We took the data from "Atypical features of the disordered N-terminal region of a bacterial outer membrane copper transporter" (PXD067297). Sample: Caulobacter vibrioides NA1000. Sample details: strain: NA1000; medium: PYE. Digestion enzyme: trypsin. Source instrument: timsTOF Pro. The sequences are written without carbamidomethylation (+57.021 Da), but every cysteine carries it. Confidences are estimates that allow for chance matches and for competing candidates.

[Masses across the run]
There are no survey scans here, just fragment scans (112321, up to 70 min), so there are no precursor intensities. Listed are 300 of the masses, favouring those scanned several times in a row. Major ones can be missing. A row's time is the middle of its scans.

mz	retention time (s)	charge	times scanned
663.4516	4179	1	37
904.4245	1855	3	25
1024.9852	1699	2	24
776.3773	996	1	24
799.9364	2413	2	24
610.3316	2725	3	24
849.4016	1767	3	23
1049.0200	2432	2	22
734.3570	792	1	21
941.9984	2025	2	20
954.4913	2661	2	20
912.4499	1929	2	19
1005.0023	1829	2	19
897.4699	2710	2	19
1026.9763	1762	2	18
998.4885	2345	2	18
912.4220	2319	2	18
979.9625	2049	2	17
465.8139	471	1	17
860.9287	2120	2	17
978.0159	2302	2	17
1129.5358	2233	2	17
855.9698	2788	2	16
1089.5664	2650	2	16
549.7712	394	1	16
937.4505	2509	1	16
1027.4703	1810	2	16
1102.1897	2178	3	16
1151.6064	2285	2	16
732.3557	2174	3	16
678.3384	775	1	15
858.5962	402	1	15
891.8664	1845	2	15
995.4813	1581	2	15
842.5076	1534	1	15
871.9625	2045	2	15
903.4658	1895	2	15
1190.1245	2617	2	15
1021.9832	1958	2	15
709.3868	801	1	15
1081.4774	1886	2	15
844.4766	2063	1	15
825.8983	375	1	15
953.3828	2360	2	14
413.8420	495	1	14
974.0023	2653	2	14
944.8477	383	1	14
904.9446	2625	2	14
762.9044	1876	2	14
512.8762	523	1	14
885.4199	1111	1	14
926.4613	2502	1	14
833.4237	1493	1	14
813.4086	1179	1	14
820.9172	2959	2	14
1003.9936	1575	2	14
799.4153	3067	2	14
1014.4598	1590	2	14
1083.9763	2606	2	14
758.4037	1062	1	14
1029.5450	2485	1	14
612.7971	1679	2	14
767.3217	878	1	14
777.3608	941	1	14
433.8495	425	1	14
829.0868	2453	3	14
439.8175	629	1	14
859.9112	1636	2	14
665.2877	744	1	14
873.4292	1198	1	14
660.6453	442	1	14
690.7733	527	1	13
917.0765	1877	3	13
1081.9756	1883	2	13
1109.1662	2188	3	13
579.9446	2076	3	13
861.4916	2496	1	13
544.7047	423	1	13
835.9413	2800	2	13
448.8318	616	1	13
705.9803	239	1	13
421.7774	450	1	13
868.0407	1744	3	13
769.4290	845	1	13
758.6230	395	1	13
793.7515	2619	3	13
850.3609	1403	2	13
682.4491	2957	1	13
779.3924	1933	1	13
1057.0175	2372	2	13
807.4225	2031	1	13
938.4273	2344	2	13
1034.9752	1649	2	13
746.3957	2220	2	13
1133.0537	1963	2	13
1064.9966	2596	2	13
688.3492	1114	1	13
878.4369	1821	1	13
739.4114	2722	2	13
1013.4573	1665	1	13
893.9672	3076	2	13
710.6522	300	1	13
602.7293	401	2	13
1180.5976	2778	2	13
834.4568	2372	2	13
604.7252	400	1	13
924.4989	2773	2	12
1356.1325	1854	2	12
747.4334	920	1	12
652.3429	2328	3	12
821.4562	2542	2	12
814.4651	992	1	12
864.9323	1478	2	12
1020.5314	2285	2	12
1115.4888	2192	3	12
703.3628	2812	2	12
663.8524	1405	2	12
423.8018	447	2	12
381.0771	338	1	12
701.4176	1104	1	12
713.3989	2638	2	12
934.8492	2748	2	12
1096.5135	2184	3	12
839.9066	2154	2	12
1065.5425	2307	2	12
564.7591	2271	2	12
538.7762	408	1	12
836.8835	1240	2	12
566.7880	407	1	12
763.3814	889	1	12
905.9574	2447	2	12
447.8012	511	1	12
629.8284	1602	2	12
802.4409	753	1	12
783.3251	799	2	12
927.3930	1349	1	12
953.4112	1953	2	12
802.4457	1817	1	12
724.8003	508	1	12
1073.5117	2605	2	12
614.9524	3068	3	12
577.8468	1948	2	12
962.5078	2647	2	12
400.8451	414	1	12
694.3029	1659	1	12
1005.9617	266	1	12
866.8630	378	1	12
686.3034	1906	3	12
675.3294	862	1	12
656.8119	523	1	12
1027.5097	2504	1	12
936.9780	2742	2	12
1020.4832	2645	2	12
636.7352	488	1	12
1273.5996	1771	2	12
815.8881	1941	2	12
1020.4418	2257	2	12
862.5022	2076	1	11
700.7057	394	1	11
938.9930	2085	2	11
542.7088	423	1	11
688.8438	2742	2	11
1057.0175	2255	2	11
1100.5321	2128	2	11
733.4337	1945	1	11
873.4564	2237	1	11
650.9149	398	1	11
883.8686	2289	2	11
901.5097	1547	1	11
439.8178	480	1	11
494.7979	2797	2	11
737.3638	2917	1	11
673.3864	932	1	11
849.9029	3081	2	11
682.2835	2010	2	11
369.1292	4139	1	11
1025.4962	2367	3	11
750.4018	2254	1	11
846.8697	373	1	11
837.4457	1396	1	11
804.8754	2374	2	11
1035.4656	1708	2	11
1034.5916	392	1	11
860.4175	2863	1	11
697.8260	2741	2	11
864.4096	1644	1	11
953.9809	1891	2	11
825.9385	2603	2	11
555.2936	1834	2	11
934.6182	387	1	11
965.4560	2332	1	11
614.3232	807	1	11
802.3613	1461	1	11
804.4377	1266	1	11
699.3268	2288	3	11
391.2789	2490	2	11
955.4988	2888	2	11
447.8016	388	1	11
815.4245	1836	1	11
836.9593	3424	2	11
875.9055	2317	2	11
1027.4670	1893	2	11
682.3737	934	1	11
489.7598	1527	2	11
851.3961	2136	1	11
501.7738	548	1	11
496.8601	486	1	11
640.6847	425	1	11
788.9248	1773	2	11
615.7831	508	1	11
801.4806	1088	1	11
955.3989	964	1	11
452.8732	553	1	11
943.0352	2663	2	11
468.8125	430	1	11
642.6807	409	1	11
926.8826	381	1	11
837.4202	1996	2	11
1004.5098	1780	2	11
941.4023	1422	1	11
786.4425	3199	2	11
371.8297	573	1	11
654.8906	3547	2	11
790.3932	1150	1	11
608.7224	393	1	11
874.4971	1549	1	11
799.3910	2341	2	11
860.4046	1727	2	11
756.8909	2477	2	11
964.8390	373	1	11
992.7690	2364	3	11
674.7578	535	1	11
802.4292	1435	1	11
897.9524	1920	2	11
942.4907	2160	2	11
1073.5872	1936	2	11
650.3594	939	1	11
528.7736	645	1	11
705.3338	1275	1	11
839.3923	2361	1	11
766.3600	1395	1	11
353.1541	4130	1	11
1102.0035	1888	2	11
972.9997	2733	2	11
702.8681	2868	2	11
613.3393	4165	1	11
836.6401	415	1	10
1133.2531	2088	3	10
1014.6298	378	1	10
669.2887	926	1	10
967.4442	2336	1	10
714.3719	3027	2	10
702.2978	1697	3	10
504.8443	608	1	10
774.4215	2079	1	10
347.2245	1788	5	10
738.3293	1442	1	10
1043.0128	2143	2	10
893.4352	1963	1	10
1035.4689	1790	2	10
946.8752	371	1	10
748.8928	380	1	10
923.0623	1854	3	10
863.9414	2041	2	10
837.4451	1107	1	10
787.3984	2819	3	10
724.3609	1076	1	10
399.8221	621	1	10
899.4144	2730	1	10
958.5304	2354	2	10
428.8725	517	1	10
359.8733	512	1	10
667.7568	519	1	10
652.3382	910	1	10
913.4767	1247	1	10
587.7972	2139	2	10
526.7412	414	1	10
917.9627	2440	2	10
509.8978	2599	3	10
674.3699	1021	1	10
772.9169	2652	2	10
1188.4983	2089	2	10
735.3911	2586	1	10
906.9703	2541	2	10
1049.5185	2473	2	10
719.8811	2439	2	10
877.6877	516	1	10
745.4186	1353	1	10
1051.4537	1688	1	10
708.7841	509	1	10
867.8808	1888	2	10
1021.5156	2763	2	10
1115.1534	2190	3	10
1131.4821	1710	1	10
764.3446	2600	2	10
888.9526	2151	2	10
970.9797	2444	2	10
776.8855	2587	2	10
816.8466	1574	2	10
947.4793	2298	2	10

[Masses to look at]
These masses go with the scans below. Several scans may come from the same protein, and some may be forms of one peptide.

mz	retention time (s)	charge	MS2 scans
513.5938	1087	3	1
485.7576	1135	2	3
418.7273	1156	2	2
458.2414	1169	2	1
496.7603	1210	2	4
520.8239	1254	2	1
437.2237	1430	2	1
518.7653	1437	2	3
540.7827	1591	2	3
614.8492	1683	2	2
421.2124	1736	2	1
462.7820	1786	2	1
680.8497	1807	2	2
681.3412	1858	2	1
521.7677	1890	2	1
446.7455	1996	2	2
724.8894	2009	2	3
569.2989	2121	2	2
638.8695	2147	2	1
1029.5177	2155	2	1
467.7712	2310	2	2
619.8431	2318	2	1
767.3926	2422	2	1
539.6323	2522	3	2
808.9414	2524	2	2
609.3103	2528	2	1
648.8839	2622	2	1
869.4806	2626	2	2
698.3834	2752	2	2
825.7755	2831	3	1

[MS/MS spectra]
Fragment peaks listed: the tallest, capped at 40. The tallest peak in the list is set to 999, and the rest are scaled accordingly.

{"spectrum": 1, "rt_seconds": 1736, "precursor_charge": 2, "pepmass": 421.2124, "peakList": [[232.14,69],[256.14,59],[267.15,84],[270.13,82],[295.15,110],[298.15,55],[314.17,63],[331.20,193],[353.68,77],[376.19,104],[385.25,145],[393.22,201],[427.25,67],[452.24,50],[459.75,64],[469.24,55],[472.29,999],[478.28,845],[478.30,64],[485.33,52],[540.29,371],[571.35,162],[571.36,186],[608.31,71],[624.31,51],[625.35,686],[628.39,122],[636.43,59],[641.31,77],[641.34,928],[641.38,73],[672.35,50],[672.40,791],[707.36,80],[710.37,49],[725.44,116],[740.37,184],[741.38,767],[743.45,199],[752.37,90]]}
Interpretation: TDFFVGR (prob. 0.99)
Protein: Magnesium and cobalt transport protein CorA (CCNA_03285, A0A0H3CBZ0)
Explained peaks:
y4: 478.28
y5: 625.35
y3: 331.20
y6: 740.37
y5-NH3: 608.31
y2: 232.14
y3-NH3: 314.17

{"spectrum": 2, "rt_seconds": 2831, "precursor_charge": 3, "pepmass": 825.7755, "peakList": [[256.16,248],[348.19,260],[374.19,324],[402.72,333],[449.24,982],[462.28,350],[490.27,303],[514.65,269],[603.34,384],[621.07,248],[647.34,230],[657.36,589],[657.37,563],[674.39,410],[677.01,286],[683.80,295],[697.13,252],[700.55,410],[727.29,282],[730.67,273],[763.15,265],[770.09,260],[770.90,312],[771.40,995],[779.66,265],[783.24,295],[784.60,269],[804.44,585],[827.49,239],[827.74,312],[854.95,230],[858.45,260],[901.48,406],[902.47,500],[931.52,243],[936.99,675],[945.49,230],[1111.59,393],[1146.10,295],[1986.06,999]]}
Interpretation: IAAAYIASGLDPDKATIFPQSAVR (prob. 0.90)
Protein: Tryptophan--tRNA ligase (trpS, Q9AC05)
Explained peaks:
y19: 1986.06
b16-NH3^2+: 771.40
y18^2+: 936.99
y7: 804.44
y6: 657.37
b7: 674.39
y17^2+: 901.48
b6: 603.34
y7^2+: 402.72
b16-H2O^2+: 770.90
b5: 490.27
y22^2+: 1146.10
b10: 931.52

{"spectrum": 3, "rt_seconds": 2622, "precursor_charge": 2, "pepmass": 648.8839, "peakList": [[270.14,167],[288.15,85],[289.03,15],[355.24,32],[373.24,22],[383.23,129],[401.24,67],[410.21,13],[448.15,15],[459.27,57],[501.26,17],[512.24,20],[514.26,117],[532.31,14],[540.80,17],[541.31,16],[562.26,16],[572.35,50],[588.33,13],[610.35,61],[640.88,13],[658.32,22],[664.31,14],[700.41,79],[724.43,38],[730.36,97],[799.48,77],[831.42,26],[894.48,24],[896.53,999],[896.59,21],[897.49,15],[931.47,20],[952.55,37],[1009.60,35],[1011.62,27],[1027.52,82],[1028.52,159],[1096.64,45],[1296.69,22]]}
Interpretation: MRLPRAAGGLVR (prob. 0.75)
Protein: Cell division protein ZapE (zapE, A0A0H3CC45), if the peptide is right
Explained peaks:
y9: 896.53
b2-H2O: 270.14
b3-H2O: 383.23
b2: 288.15
y8: 799.48
b3: 401.24
y6: 572.35
y10: 1009.60
a3: 373.24

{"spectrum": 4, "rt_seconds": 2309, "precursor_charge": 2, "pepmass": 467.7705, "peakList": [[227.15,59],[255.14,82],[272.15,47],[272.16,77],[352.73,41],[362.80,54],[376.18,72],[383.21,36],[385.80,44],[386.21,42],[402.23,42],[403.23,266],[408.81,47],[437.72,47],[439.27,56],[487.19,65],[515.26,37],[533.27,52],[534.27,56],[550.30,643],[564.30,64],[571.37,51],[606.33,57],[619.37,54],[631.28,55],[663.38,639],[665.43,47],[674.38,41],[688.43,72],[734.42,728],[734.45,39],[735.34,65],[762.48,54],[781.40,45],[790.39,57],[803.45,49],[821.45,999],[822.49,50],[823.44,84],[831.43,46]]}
Interpretation: LSALFLDR (prob. 0.99)
Protein: ABC transporter, ATP-binding protein cydD (cydD, A0A0H3C5L2)
Explained peaks:
y7: 821.45
y6: 734.42
y4: 550.30
y5: 663.38
y3: 403.23
b3: 272.16
y4-NH3: 533.27
y3-NH3: 386.21
y7-H2O^2+: 402.23

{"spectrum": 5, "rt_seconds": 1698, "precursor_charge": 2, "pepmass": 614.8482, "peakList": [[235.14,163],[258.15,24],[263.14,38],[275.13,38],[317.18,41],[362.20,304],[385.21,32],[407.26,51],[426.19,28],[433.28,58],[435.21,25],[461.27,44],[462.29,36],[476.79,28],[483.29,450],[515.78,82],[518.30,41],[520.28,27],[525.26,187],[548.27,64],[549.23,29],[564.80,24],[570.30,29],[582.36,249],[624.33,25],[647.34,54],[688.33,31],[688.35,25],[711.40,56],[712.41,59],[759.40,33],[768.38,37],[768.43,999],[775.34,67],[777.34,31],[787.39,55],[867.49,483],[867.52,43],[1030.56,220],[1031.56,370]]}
Interpretation: VVYVGEVPAAPK (prob. 0.99)
Protein: Phenylalanine--tRNA ligase beta subunit (pheT, Q9A9E5)
Explained peaks:
y8: 768.43
y9: 867.49
y5: 483.29
b3: 362.20
y6: 582.36
y10: 1030.56
int VY-CO: 235.14
y10^2+: 515.78
a4: 433.28
y7: 711.40
b6: 647.34
b4: 461.27
b5: 518.30
int VY: 263.14
int VGEV: 385.21

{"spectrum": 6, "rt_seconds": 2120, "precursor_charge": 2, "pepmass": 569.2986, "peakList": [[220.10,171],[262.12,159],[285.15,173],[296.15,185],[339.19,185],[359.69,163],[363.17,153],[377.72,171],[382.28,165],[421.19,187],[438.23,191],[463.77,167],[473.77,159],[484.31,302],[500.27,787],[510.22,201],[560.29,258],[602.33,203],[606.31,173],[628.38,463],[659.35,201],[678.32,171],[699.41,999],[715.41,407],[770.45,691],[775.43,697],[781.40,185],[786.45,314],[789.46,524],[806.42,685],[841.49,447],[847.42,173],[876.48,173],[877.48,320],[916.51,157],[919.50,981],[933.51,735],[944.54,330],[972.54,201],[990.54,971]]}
Interpretation: GFGTFKPALAE (prob. 0.99)
Protein: Tryptophan--tRNA ligase (trpS, Q9AC05)
Explained peaks:
b9: 919.50
b10: 990.54
y5: 500.27
y9: 933.51
y7: 775.43
b8: 806.42
y6: 628.38
precursor-H2O^2+: 560.29
b10-H2O: 972.54
y8: 876.48
b3: 262.12
b4: 363.17

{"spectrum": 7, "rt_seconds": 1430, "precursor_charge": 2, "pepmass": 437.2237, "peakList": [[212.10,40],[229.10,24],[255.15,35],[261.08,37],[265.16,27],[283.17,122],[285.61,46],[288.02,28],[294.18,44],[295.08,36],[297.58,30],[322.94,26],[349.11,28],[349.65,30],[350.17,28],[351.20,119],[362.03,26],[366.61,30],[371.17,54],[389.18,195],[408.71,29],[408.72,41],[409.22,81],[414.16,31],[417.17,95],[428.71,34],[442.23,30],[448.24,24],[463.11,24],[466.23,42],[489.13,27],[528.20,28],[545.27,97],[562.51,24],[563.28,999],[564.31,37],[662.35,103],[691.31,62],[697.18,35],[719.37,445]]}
Interpretation: GPGVPDGFK (prob. 0.99)
Protein: Phenylalanine--tRNA ligase beta subunit (pheT, Q9A9E5)
Explained peaks:
y5: 563.28
y7: 719.37
y3: 351.20
y6: 662.35
y5-H2O: 545.27
int PDGF: 417.17
y2: 294.18
y4: 466.23
y8^2+: 408.72
b3: 212.10
precursor-NH3^2+: 428.71

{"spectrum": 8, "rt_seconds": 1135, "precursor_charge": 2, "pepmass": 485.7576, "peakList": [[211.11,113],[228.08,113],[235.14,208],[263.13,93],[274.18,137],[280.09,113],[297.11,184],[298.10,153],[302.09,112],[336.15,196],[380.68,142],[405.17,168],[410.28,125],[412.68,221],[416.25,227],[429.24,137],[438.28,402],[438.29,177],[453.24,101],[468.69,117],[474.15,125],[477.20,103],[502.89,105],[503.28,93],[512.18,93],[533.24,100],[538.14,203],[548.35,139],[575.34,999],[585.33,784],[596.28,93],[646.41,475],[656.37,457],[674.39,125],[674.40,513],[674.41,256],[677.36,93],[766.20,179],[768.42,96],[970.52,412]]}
Interpretation: not identified

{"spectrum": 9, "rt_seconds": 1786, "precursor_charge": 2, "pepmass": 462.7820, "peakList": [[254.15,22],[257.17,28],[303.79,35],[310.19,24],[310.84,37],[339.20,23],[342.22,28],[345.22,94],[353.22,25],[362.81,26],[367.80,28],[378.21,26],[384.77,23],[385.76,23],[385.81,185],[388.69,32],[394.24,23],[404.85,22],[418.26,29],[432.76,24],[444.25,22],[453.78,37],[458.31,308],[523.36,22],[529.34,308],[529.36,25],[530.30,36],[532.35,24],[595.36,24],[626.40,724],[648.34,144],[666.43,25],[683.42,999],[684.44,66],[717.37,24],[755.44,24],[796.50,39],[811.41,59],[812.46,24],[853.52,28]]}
Interpretation: AGLGPALAVR (prob. 0.99)
Protein: ABC transporter, ATP-binding protein cydD (cydD, A0A0H3C5L2)
Explained peaks:
y7: 683.42
y6: 626.40
y5: 529.34
y4: 458.31
y3: 345.22
y8: 796.50
precursor-H2O^2+: 453.78
y7^2+: 342.22
y9: 853.52
b5-H2O: 378.21
int PALA: 353.22
int LGPA: 339.20

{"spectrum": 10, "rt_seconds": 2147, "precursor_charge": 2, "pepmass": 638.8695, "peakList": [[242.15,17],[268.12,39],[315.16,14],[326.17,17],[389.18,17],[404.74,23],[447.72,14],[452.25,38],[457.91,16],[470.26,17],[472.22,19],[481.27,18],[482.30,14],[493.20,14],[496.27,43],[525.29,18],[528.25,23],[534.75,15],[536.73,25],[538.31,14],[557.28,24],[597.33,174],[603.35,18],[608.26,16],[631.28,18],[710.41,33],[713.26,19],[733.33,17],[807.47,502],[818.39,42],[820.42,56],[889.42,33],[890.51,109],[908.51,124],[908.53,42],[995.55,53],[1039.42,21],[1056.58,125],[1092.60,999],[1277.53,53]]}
Interpretation: ALPSTPLPEVPR (prob. 0.99)
Protein: Phenylalanine--tRNA ligase beta subunit (pheT, Q9A9E5)
Explained peaks:
y10: 1092.60
y7: 807.47
y5: 597.33
y8: 908.51
y8-H2O: 890.51
y9: 995.55
int PSTPL: 496.27
b5-H2O: 452.25
y6: 710.41
y11^2+: 603.35
b5: 470.26

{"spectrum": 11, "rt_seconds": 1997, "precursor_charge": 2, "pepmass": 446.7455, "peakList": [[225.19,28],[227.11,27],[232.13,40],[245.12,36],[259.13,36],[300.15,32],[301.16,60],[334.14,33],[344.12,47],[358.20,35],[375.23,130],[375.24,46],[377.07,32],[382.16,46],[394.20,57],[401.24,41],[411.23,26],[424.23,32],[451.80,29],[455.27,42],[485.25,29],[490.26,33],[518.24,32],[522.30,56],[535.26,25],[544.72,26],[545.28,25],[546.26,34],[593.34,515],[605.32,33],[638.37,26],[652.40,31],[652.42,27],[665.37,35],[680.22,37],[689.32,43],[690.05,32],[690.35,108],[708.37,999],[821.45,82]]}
Interpretation: ALDAFLSR (prob. 0.99)
Protein: Magnesium and cobalt transport protein CorA (CCNA_03285, A0A0H3CBZ0)
Explained peaks:
y6: 708.37
y5: 593.34
y3: 375.23
y6-H2O: 690.35
y7: 821.45
y4: 522.30
y2-NH3: 245.12
int DAF: 334.14
b3: 300.15
y7^2+: 411.23

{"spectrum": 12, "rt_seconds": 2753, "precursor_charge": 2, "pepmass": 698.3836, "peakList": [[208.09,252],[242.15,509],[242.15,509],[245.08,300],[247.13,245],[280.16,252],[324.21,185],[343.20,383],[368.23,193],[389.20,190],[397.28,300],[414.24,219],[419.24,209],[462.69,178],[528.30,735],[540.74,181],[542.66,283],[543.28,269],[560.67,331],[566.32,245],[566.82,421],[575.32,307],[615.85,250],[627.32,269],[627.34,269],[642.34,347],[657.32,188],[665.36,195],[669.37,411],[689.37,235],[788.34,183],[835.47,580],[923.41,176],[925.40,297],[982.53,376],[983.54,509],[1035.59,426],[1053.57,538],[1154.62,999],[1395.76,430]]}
Interpretation: LQTAFGLHPLAVE (prob. 0.99)
Protein: Magnesium and cobalt transport protein CorA (CCNA_03285, A0A0H3CBZ0)
Explained peaks:
y11: 1154.62
y5: 528.30
y8: 835.47
y10: 1053.57
b2: 242.15
precursor: 1395.76
b11-NH3^2+: 566.82
b3: 343.20
y9: 982.53
b11^2+: 575.32
b5-H2O: 543.28
b12-H2O^2+: 615.85
y2: 247.13
b11-H2O^2+: 566.32
precursor-H2O^2+: 689.37
b4: 414.24
int HPLA: 419.24
y6: 665.36

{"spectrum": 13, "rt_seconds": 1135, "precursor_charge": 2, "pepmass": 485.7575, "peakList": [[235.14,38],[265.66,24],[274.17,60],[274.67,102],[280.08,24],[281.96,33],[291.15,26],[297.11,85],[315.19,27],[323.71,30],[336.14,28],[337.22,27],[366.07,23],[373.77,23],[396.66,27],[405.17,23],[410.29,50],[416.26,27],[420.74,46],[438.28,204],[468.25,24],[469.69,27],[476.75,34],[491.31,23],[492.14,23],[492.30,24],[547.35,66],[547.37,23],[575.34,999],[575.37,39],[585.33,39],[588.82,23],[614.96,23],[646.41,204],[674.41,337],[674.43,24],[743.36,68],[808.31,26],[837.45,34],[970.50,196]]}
Interpretation: ARPLHVYD (prob. 0.90)
Protein: Phenylalanine--tRNA ligase beta subunit (pheT, Q9A9E5)
Explained peaks:
b5: 575.34
b6: 674.41
a6: 646.41
b4: 438.28
precursor: 970.50
y2: 297.11
y6: 743.36
a4: 410.29
precursor-H2O^2+: 476.75

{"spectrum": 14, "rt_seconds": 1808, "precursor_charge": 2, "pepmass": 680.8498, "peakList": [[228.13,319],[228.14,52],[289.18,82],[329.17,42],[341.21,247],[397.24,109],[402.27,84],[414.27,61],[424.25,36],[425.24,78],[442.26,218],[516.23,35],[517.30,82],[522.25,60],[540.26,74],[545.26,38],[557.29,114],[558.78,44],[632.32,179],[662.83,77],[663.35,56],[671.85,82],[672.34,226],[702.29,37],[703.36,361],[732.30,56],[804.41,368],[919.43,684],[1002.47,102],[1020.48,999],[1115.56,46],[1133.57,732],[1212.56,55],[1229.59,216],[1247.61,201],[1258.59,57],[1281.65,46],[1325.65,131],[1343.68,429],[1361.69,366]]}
Interpretation: INLTDTADDIAAK (prob. 0.99)
Protein: Tryptophan--tRNA ligase (trpS, Q9AC05)
Explained peaks:
y10: 1020.48
y11: 1133.57
y9: 919.43
y8: 804.41
y7: 703.36
b2: 228.13
b3: 341.21
precursor-NH3^2+: 672.34
b4: 442.26
y12-H2O: 1229.59
y12: 1247.61
y6: 632.32
b5: 557.29
y10-H2O: 1002.47
y4: 402.27
y3: 289.18
y5: 517.30
precursor-H2O^2+: 671.85
b4-NH3: 425.24
b5-NH3: 540.26
y11-H2O: 1115.56
b4-H2O: 424.25

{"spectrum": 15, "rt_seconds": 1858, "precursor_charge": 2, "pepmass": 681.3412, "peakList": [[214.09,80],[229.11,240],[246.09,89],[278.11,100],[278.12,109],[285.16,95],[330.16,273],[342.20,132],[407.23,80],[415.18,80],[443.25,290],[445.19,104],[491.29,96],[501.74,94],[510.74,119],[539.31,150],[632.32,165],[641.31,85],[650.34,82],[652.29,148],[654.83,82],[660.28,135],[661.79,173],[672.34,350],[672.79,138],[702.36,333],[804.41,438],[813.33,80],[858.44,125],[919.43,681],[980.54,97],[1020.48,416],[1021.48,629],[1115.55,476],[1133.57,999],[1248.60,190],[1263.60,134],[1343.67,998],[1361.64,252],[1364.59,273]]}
Compared with scan 14, this peptide measures about 0.98 Da heavier. Shared peaks include scan 14's y6, y8, y9, y10 and y11. Moved by the same mass: that scan's b2 to 229.11, b3 to 342.20, b4 to 443.25, y12 to 1248.60.
Interpretation: IN(+0.98)LTDTADDIAAK (prob. 0.99)
Protein: Tryptophan--tRNA ligase (trpS, Q9AC05)
Explained peaks:
y11: 1133.57
y9: 919.43
y11-H2O: 1115.55
y8: 804.41
y10: 1020.48
precursor-H2O^2+: 672.34
b4: 443.25
int N(+0.98)LT: 330.16
b2: 229.11
y12: 1248.60
y6: 632.32
b3: 342.20
y10^2+: 510.74
int N(+0.98)LTD: 445.19
y10-H2O^2+: 501.74
b6-H2O: 641.31
int ADDI: 415.18

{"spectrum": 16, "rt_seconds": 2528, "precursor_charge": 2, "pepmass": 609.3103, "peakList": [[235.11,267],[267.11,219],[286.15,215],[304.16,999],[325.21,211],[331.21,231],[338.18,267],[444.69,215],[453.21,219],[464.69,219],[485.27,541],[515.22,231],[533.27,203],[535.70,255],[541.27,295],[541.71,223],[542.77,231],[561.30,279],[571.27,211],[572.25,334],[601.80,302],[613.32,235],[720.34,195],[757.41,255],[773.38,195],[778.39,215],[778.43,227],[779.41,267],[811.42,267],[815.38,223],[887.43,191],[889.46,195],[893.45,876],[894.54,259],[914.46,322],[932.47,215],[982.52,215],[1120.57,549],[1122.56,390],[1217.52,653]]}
Interpretation: PGGLDFVLDER (prob. 0.35)
Protein: ABC transporter, ATP-binding protein cydD (cydD, A0A0H3C5L2), if the peptide is right
Explained peaks:
y2: 304.16
y7: 893.45
y10: 1120.57
b9: 914.46
y2-H2O: 286.15

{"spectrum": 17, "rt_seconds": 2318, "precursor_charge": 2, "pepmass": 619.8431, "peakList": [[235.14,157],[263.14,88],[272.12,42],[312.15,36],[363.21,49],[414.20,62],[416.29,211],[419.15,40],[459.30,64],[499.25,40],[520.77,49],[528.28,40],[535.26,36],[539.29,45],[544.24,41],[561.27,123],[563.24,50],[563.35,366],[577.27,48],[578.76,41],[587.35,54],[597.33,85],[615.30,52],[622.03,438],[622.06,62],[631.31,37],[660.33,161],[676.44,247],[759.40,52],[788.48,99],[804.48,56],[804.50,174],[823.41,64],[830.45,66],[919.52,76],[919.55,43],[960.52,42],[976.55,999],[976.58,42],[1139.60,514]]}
Interpretation: VYGDQLFVVAK (prob. 0.99)
Protein: Magnesium and cobalt transport protein CorA (CCNA_03285, A0A0H3CBZ0)
Explained peaks:
y9: 976.55
y10: 1139.60
y5: 563.35
y6: 676.44
y4: 416.29
y7: 804.50
a2: 235.14
b2: 263.14
y8: 919.52
int GDQL: 414.20
b5: 563.24

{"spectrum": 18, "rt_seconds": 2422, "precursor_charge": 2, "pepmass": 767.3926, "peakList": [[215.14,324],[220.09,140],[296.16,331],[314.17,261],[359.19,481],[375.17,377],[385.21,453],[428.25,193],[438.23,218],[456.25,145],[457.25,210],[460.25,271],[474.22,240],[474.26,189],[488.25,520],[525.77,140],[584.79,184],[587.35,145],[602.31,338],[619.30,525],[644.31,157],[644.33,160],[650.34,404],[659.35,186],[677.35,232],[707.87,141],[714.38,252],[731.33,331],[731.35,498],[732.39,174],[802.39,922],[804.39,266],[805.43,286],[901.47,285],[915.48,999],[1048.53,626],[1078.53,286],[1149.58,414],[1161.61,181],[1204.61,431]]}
Interpretation: EIAAAYIASGLDPDK (prob. 0.99)
Protein: Tryptophan--tRNA ligase (trpS, Q9AC05)
Explained peaks:
y9: 915.48
y8: 802.39
b6: 619.30
y7: 731.35
y3: 359.19
b4: 385.21
y11: 1149.58
y12-NH3^2+: 602.31
b3-H2O: 296.16
a2: 215.14
y10: 1078.53
b3: 314.17
b7-H2O: 714.38
y4: 474.22
b5-H2O: 438.23
a5: 428.25
b7: 732.39
y6: 644.33
b5: 456.25

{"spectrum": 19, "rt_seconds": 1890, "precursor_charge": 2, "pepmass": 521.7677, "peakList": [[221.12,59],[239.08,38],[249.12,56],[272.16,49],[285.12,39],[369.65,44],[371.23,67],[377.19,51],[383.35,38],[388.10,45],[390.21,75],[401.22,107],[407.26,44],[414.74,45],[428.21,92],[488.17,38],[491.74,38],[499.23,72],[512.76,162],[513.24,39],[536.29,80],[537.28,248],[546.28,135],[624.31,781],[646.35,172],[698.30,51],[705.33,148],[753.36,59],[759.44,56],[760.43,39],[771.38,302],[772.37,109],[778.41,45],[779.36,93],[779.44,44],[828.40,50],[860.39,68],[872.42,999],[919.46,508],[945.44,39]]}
Interpretation: AVTFSFTNR (prob. 0.99)
Protein: Phenylalanine--tRNA ligase beta subunit (pheT, Q9A9E5)
Explained peaks:
y7: 872.42
y5: 624.31
y6: 771.38
y4: 537.28
precursor-H2O^2+: 512.76
y3: 390.21
y6-H2O: 753.36
int TF: 249.12
y6-H2O^2+: 377.19
b3: 272.16

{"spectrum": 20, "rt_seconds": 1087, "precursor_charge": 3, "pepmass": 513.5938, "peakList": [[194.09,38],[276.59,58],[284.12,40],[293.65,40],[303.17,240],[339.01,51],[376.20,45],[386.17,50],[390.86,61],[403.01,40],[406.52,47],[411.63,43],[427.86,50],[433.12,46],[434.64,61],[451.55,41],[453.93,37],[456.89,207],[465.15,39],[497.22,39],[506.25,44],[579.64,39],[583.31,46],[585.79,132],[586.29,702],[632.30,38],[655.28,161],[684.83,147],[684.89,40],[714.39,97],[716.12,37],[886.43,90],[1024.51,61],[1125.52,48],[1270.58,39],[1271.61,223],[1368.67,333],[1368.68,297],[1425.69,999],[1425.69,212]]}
Interpretation: IGPTFHGDKPADQR (prob. 0.99)
Protein: Phenylalanine--tRNA ligase beta subunit (pheT, Q9A9E5)
Explained peaks:
y13: 1425.69
y5: 586.29
y12: 1368.67
y2: 303.17
y11: 1271.61
y12^3+: 456.89
int PTFHGD: 655.28
y12^2+: 684.83
y10^2+: 585.79
y6: 714.39
y8: 886.43
y5^2+: 293.65

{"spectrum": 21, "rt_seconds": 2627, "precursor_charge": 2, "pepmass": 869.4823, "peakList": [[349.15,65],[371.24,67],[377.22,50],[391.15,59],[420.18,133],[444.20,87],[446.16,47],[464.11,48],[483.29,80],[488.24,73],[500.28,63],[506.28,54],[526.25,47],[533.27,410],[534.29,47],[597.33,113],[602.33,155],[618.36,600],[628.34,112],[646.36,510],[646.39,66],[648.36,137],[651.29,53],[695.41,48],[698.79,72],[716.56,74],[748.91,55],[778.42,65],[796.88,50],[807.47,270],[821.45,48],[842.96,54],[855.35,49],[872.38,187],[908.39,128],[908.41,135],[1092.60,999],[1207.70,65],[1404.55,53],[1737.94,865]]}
Compared with scan 10, this peptide measures about 461.23 Da heavier. Recurring here: scan 10's y5, y7 and y10.
Interpretation: IAGYGALPSTPLPEVPR (prob. 0.90)
Protein: Phenylalanine--tRNA ligase beta subunit (pheT, Q9A9E5)
Explained peaks:
y10: 1092.60
precursor: 1737.94
a7: 618.36
b7: 646.36
b6: 533.27
y7: 807.47
y5: 597.33
b7-H2O: 628.34
y3: 371.24
y4: 500.28
y14^2+: 748.91

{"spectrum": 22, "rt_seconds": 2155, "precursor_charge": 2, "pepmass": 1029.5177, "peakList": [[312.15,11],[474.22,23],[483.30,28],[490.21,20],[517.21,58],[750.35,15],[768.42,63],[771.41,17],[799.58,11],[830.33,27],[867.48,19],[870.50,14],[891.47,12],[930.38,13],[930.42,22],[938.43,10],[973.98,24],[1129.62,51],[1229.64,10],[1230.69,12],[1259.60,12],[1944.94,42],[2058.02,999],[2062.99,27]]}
Against scan 5, the neutral mass is about 829.34 Da heavier. Recurring here: scan 5's y5, y8 and y9.
Interpretation: LCGGEPSEVVYVGEVPAAPK (prob. 0.90)
Protein: Phenylalanine--tRNA ligase beta subunit (pheT, Q9A9E5)
Explained peaks:
precursor: 2058.02
y8: 768.42
b5: 517.21
y11: 1129.62
y19: 1944.94
y5: 483.30
b8: 830.33
y9: 867.48
y15^2+: 771.41

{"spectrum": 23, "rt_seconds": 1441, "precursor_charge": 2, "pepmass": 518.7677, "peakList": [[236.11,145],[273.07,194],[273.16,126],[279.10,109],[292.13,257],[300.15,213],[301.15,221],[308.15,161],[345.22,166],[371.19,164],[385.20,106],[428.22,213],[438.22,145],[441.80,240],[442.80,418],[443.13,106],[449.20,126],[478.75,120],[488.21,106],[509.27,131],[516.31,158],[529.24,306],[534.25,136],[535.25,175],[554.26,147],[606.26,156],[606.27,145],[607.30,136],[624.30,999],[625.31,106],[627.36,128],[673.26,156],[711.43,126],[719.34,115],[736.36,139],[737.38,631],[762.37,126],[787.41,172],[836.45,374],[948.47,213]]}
Interpretation: AEVLADYAGK (prob. 0.90)
Protein: Tryptophan--tRNA ligase (trpS, Q9AC05)
Explained peaks:
y6: 624.30
y7: 737.38
y8: 836.45
int YAG: 292.13
b3: 300.15
y9-NH3: 948.47
y5-H2O: 535.25
b7: 762.37

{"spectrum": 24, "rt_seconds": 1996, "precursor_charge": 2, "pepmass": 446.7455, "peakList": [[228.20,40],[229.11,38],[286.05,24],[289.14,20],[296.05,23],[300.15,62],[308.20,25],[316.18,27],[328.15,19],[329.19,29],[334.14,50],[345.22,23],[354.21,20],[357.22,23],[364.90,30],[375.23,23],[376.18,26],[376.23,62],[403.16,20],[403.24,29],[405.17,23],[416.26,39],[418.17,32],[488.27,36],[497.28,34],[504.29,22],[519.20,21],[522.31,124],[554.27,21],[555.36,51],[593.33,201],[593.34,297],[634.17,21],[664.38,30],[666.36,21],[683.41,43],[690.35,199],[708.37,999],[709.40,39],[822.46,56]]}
The same precursor as scan 11 and at about the same time. The peaks in common include that scan's b3, y3, y4, y5 and y6.
Interpretation: ALDAFLSR (prob. 0.98)
Protein: Magnesium and cobalt transport protein CorA (CCNA_03285, A0A0H3CBZ0)
Explained peaks:
y6: 708.37
y5: 593.34
y6-H2O: 690.35
y4: 522.31
b3: 300.15
int DAF: 334.14
y3-H2O: 357.22
y3: 375.23
y4-H2O: 504.29

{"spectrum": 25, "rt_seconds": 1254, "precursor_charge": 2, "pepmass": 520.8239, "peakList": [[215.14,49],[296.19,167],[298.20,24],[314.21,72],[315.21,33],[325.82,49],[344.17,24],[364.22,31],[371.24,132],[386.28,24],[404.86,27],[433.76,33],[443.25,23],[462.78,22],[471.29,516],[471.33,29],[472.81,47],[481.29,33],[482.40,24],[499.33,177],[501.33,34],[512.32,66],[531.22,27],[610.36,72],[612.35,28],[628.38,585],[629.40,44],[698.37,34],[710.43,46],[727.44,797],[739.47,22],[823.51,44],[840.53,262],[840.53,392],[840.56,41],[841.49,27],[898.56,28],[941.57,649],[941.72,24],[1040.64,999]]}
Interpretation: VTLVEKPVR (prob. 0.99)
Protein: Phenylalanine--tRNA ligase beta subunit (pheT, Q9A9E5)
Explained peaks:
precursor: 1040.64
y6: 727.44
y8: 941.57
y5: 628.38
y8^2+: 471.29
y7: 840.53
y4: 499.33
b3-H2O: 296.19
y3: 371.24
y5-H2O: 610.36
b3: 314.21
int TL: 215.14
y7-NH3: 823.51

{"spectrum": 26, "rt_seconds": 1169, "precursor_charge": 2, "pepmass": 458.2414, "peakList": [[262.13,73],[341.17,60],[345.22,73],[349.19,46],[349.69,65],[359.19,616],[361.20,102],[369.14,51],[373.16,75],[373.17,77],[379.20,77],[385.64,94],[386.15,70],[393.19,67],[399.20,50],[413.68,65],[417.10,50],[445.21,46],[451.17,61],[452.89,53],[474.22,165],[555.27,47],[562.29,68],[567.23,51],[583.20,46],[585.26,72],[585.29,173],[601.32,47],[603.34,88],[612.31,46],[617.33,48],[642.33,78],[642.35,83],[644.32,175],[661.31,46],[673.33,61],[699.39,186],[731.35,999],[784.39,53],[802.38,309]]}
Compared with scan 18, this peptide measures about 618.30 Da lighter. Shared peaks include scan 18's y3, y4, y6 and y7.
Interpretation: IASGLDPDK (prob. 0.99)
Protein: Tryptophan--tRNA ligase (trpS, Q9AC05)
Explained peaks:
y7: 731.35
y3: 359.19
y6: 644.32
y4: 474.22
int SGLD: 373.17
y8-H2O: 784.39

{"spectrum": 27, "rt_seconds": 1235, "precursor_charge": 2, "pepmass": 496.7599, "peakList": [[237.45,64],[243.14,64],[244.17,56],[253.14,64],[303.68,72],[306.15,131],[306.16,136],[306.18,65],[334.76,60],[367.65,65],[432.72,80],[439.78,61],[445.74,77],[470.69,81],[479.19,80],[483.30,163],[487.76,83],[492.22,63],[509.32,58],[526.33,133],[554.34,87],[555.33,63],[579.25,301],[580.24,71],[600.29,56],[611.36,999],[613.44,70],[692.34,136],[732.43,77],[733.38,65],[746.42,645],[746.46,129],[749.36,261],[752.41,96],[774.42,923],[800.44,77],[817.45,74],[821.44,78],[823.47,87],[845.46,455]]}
Interpretation: RALAAAGYAE (prob. 0.95)
Protein: Phenylalanine--tRNA ligase beta subunit (pheT, Q9A9E5)
Explained peaks:
b7: 611.36
b8: 774.42
a8: 746.42
b9: 845.46
b5: 483.30
b6: 554.34
precursor-H2O^2+: 487.76
b7^2+: 306.18
y5-H2O: 492.22

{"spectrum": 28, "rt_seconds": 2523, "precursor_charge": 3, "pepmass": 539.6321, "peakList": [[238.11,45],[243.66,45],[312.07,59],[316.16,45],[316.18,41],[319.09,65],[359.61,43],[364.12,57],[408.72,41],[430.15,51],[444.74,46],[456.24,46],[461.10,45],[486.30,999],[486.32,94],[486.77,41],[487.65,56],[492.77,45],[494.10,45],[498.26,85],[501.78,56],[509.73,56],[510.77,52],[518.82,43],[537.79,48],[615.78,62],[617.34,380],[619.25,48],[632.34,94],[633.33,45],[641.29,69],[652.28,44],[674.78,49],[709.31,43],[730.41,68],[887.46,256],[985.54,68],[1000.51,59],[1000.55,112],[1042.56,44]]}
Interpretation: TKPAFSPSALMPLTR (prob. 0.90)
Protein: Phenylalanine--tRNA ligase beta subunit (pheT, Q9A9E5)
Explained peaks:
y4: 486.30
y5: 617.34
b9: 887.46
b10: 1000.55
b6: 632.34
y9: 985.54
y6: 730.41
y4^2+: 243.66
int PAF: 316.16
b8^2+: 408.72

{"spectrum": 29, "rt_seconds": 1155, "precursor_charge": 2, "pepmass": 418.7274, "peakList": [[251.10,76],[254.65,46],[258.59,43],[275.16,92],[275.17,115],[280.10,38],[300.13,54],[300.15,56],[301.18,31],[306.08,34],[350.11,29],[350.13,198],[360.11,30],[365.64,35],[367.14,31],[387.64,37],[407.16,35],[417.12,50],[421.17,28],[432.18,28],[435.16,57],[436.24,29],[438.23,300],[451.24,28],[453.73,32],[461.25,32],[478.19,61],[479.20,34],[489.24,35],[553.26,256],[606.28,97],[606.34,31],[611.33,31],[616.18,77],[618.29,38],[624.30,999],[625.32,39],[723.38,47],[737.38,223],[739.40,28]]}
Interpretation: VLADYAGK (prob. 0.99)
Protein: Tryptophan--tRNA ligase (trpS, Q9AC05)
Explained peaks:
y6: 624.30
y4: 438.23
y5: 553.26
y7: 737.38
int ADY: 350.13
y3: 275.17
y6-H2O: 606.28
int ADYA: 421.17

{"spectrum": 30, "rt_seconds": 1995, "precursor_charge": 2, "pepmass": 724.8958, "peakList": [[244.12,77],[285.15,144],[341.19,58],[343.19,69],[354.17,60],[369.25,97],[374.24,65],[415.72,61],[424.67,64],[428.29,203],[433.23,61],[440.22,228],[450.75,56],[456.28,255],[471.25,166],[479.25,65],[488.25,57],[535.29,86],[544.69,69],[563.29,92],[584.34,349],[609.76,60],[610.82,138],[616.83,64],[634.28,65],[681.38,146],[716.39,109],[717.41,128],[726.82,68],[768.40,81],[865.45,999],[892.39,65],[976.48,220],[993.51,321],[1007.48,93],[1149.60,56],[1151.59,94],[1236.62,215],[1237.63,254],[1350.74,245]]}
Interpretation: VLSGVQPSGALHLGN (prob. 0.99)
Protein: Tryptophan--tRNA ligase (trpS, Q9AC05)
Explained peaks:
y9: 865.45
b6: 584.34
y10: 993.51
b5: 456.28
y13 M+1: 1237.63
y4: 440.22
y10-NH3: 976.48
y13: 1236.62
a5: 428.29
y7: 681.38
y3-H2O: 285.15
precursor-NH3^2+: 716.39
int PSGALH: 563.29
y8: 768.40
y9^2+: 433.23
y7^2+: 341.19
y10-H2O^2+: 488.25
y12: 1149.60

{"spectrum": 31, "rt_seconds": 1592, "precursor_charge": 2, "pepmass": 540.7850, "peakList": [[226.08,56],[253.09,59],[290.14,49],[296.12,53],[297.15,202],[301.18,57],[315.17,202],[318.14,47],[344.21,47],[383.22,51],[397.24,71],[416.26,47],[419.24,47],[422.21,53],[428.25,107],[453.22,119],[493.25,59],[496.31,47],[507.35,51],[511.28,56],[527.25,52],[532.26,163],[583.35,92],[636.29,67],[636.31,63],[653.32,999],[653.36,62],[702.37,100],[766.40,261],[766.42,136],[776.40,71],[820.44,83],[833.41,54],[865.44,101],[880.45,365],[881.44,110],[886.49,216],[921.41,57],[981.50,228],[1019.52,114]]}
Interpretation: VTNLISYDR (prob. 0.99)
Protein: Phenylalanine--tRNA ligase beta subunit (pheT, Q9A9E5)
Explained peaks:
y5: 653.32
y7: 880.45
y6: 766.40
y8: 981.50
b3-H2O: 297.15
b3: 315.17
y3: 453.22
b4: 428.25
y5-NH3: 636.29
y2: 290.14

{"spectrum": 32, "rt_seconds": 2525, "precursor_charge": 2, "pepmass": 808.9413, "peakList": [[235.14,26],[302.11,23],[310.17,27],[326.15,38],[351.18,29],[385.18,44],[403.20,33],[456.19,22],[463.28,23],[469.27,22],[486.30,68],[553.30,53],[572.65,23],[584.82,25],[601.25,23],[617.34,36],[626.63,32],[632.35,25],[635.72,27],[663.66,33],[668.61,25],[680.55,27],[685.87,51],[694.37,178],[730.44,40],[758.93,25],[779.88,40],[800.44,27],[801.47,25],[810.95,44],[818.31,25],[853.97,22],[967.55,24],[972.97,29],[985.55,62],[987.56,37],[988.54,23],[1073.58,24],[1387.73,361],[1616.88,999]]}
Same neutral mass as scan 28, at another charge and at about the same time. Shared peaks include scan 28's y4, y5 and y9.
Interpretation: TKPAFSPSALMPLTR (prob. 0.90)
Protein: Phenylalanine--tRNA ligase beta subunit (pheT, Q9A9E5)
Explained peaks:
precursor: 1616.88
y13: 1387.73
y13^2+: 694.37
y4: 486.30
y9: 985.55
y13-NH3^2+: 685.87
y6: 730.44
y5: 617.34
int PAFS: 403.20
b3-NH3: 310.17
precursor-NH3^2+: 800.44
y7: 801.47
y9-H2O: 967.55
y4-NH3: 469.27

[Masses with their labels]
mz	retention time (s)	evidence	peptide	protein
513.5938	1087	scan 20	IGPTFHGDKPADQR	pheT
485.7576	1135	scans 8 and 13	ARPLHVYD	pheT
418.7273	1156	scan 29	VLADYAGK	trpS
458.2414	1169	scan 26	IASGLDPDK	trpS
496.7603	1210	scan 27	RALAAAGYAE	pheT
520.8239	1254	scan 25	VTLVEKPVR	pheT
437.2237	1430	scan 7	GPGVPDGFK	pheT
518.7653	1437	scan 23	AEVLADYAGK	trpS
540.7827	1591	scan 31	VTNLISYDR	pheT
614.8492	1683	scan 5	VVYVGEVPAAPK	pheT
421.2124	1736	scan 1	TDFFVGR	Magnesium and cobalt transport protein CorA (A0A0H3CBZ0)
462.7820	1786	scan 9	AGLGPALAVR	cydD
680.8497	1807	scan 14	INLTDTADDIAAK	trpS
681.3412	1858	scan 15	IN(+0.98)LTDTADDIAAK	trpS
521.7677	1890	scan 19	AVTFSFTNR	pheT
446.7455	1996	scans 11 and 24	ALDAFLSR	Magnesium and cobalt transport protein CorA (A0A0H3CBZ0)
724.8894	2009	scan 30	VLSGVQPSGALHLGN	trpS
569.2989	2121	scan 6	GFGTFKPALAE	trpS
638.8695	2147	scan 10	ALPSTPLPEVPR	pheT
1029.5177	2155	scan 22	LCGGEPSEVVYVGEVPAAPK	pheT
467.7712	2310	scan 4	LSALFLDR	cydD
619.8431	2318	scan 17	VYGDQLFVVAK	Magnesium and cobalt transport protein CorA (A0A0H3CBZ0)
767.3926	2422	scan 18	EIAAAYIASGLDPDK	trpS
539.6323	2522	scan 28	TKPAFSPSALMPLTR	pheT
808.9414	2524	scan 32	TKPAFSPSALMPLTR	pheT
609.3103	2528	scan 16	PGGLDFVLDER (only a guess)	cydD, if the peptide is right
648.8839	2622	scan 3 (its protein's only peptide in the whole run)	MRLPRAAGGLVR (uncertain)	zapE, if the peptide is right (rests on one peptide)
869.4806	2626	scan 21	IAGYGALPSTPLPEVPR	pheT
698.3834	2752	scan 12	LQTAFGLHPLAVE	Magnesium and cobalt transport protein CorA (A0A0H3CBZ0)
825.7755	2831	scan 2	IAAAYIASGLDPDKATIFPQSAVR	trpS

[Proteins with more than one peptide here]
- Scans 1, 11, 12, 17 and 24: 4 peptides of Magnesium and cobalt transport protein CorA (CCNA_03285, A0A0H3CBZ0). These scans cover residues 49-61, 74-84, 98-104 and 169-176 of its 322 residues.
- Scans 2, 6, 14, 15, 18, 23, 26, 29 and 30: 8 peptides of Tryptophan--tRNA ligase (trpS, Q9AC05). These scans cover residues 15-29, 71-95, 218-230 and 270-290 of its 344 residues.
- Scans 4 and 9: 2 peptides of ABC transporter, ATP-binding protein cydD (cydD, A0A0H3C5L2). These scans cover residues 200-207 and 452-461 of its 546 residues. Scan 16 may belong here too.
- Scans 5, 7, 10, 13, 19, 20, 21, 22, 25, 27, 28, 31 and 32: 12 peptides of Phenylalanine--tRNA ligase beta subunit (pheT, Q9A9E5). These scans cover residues 103-111, 249-265, 387-406, 469-485, 503-521, 575-588, 699-713 and 751-759 of its 799 residues.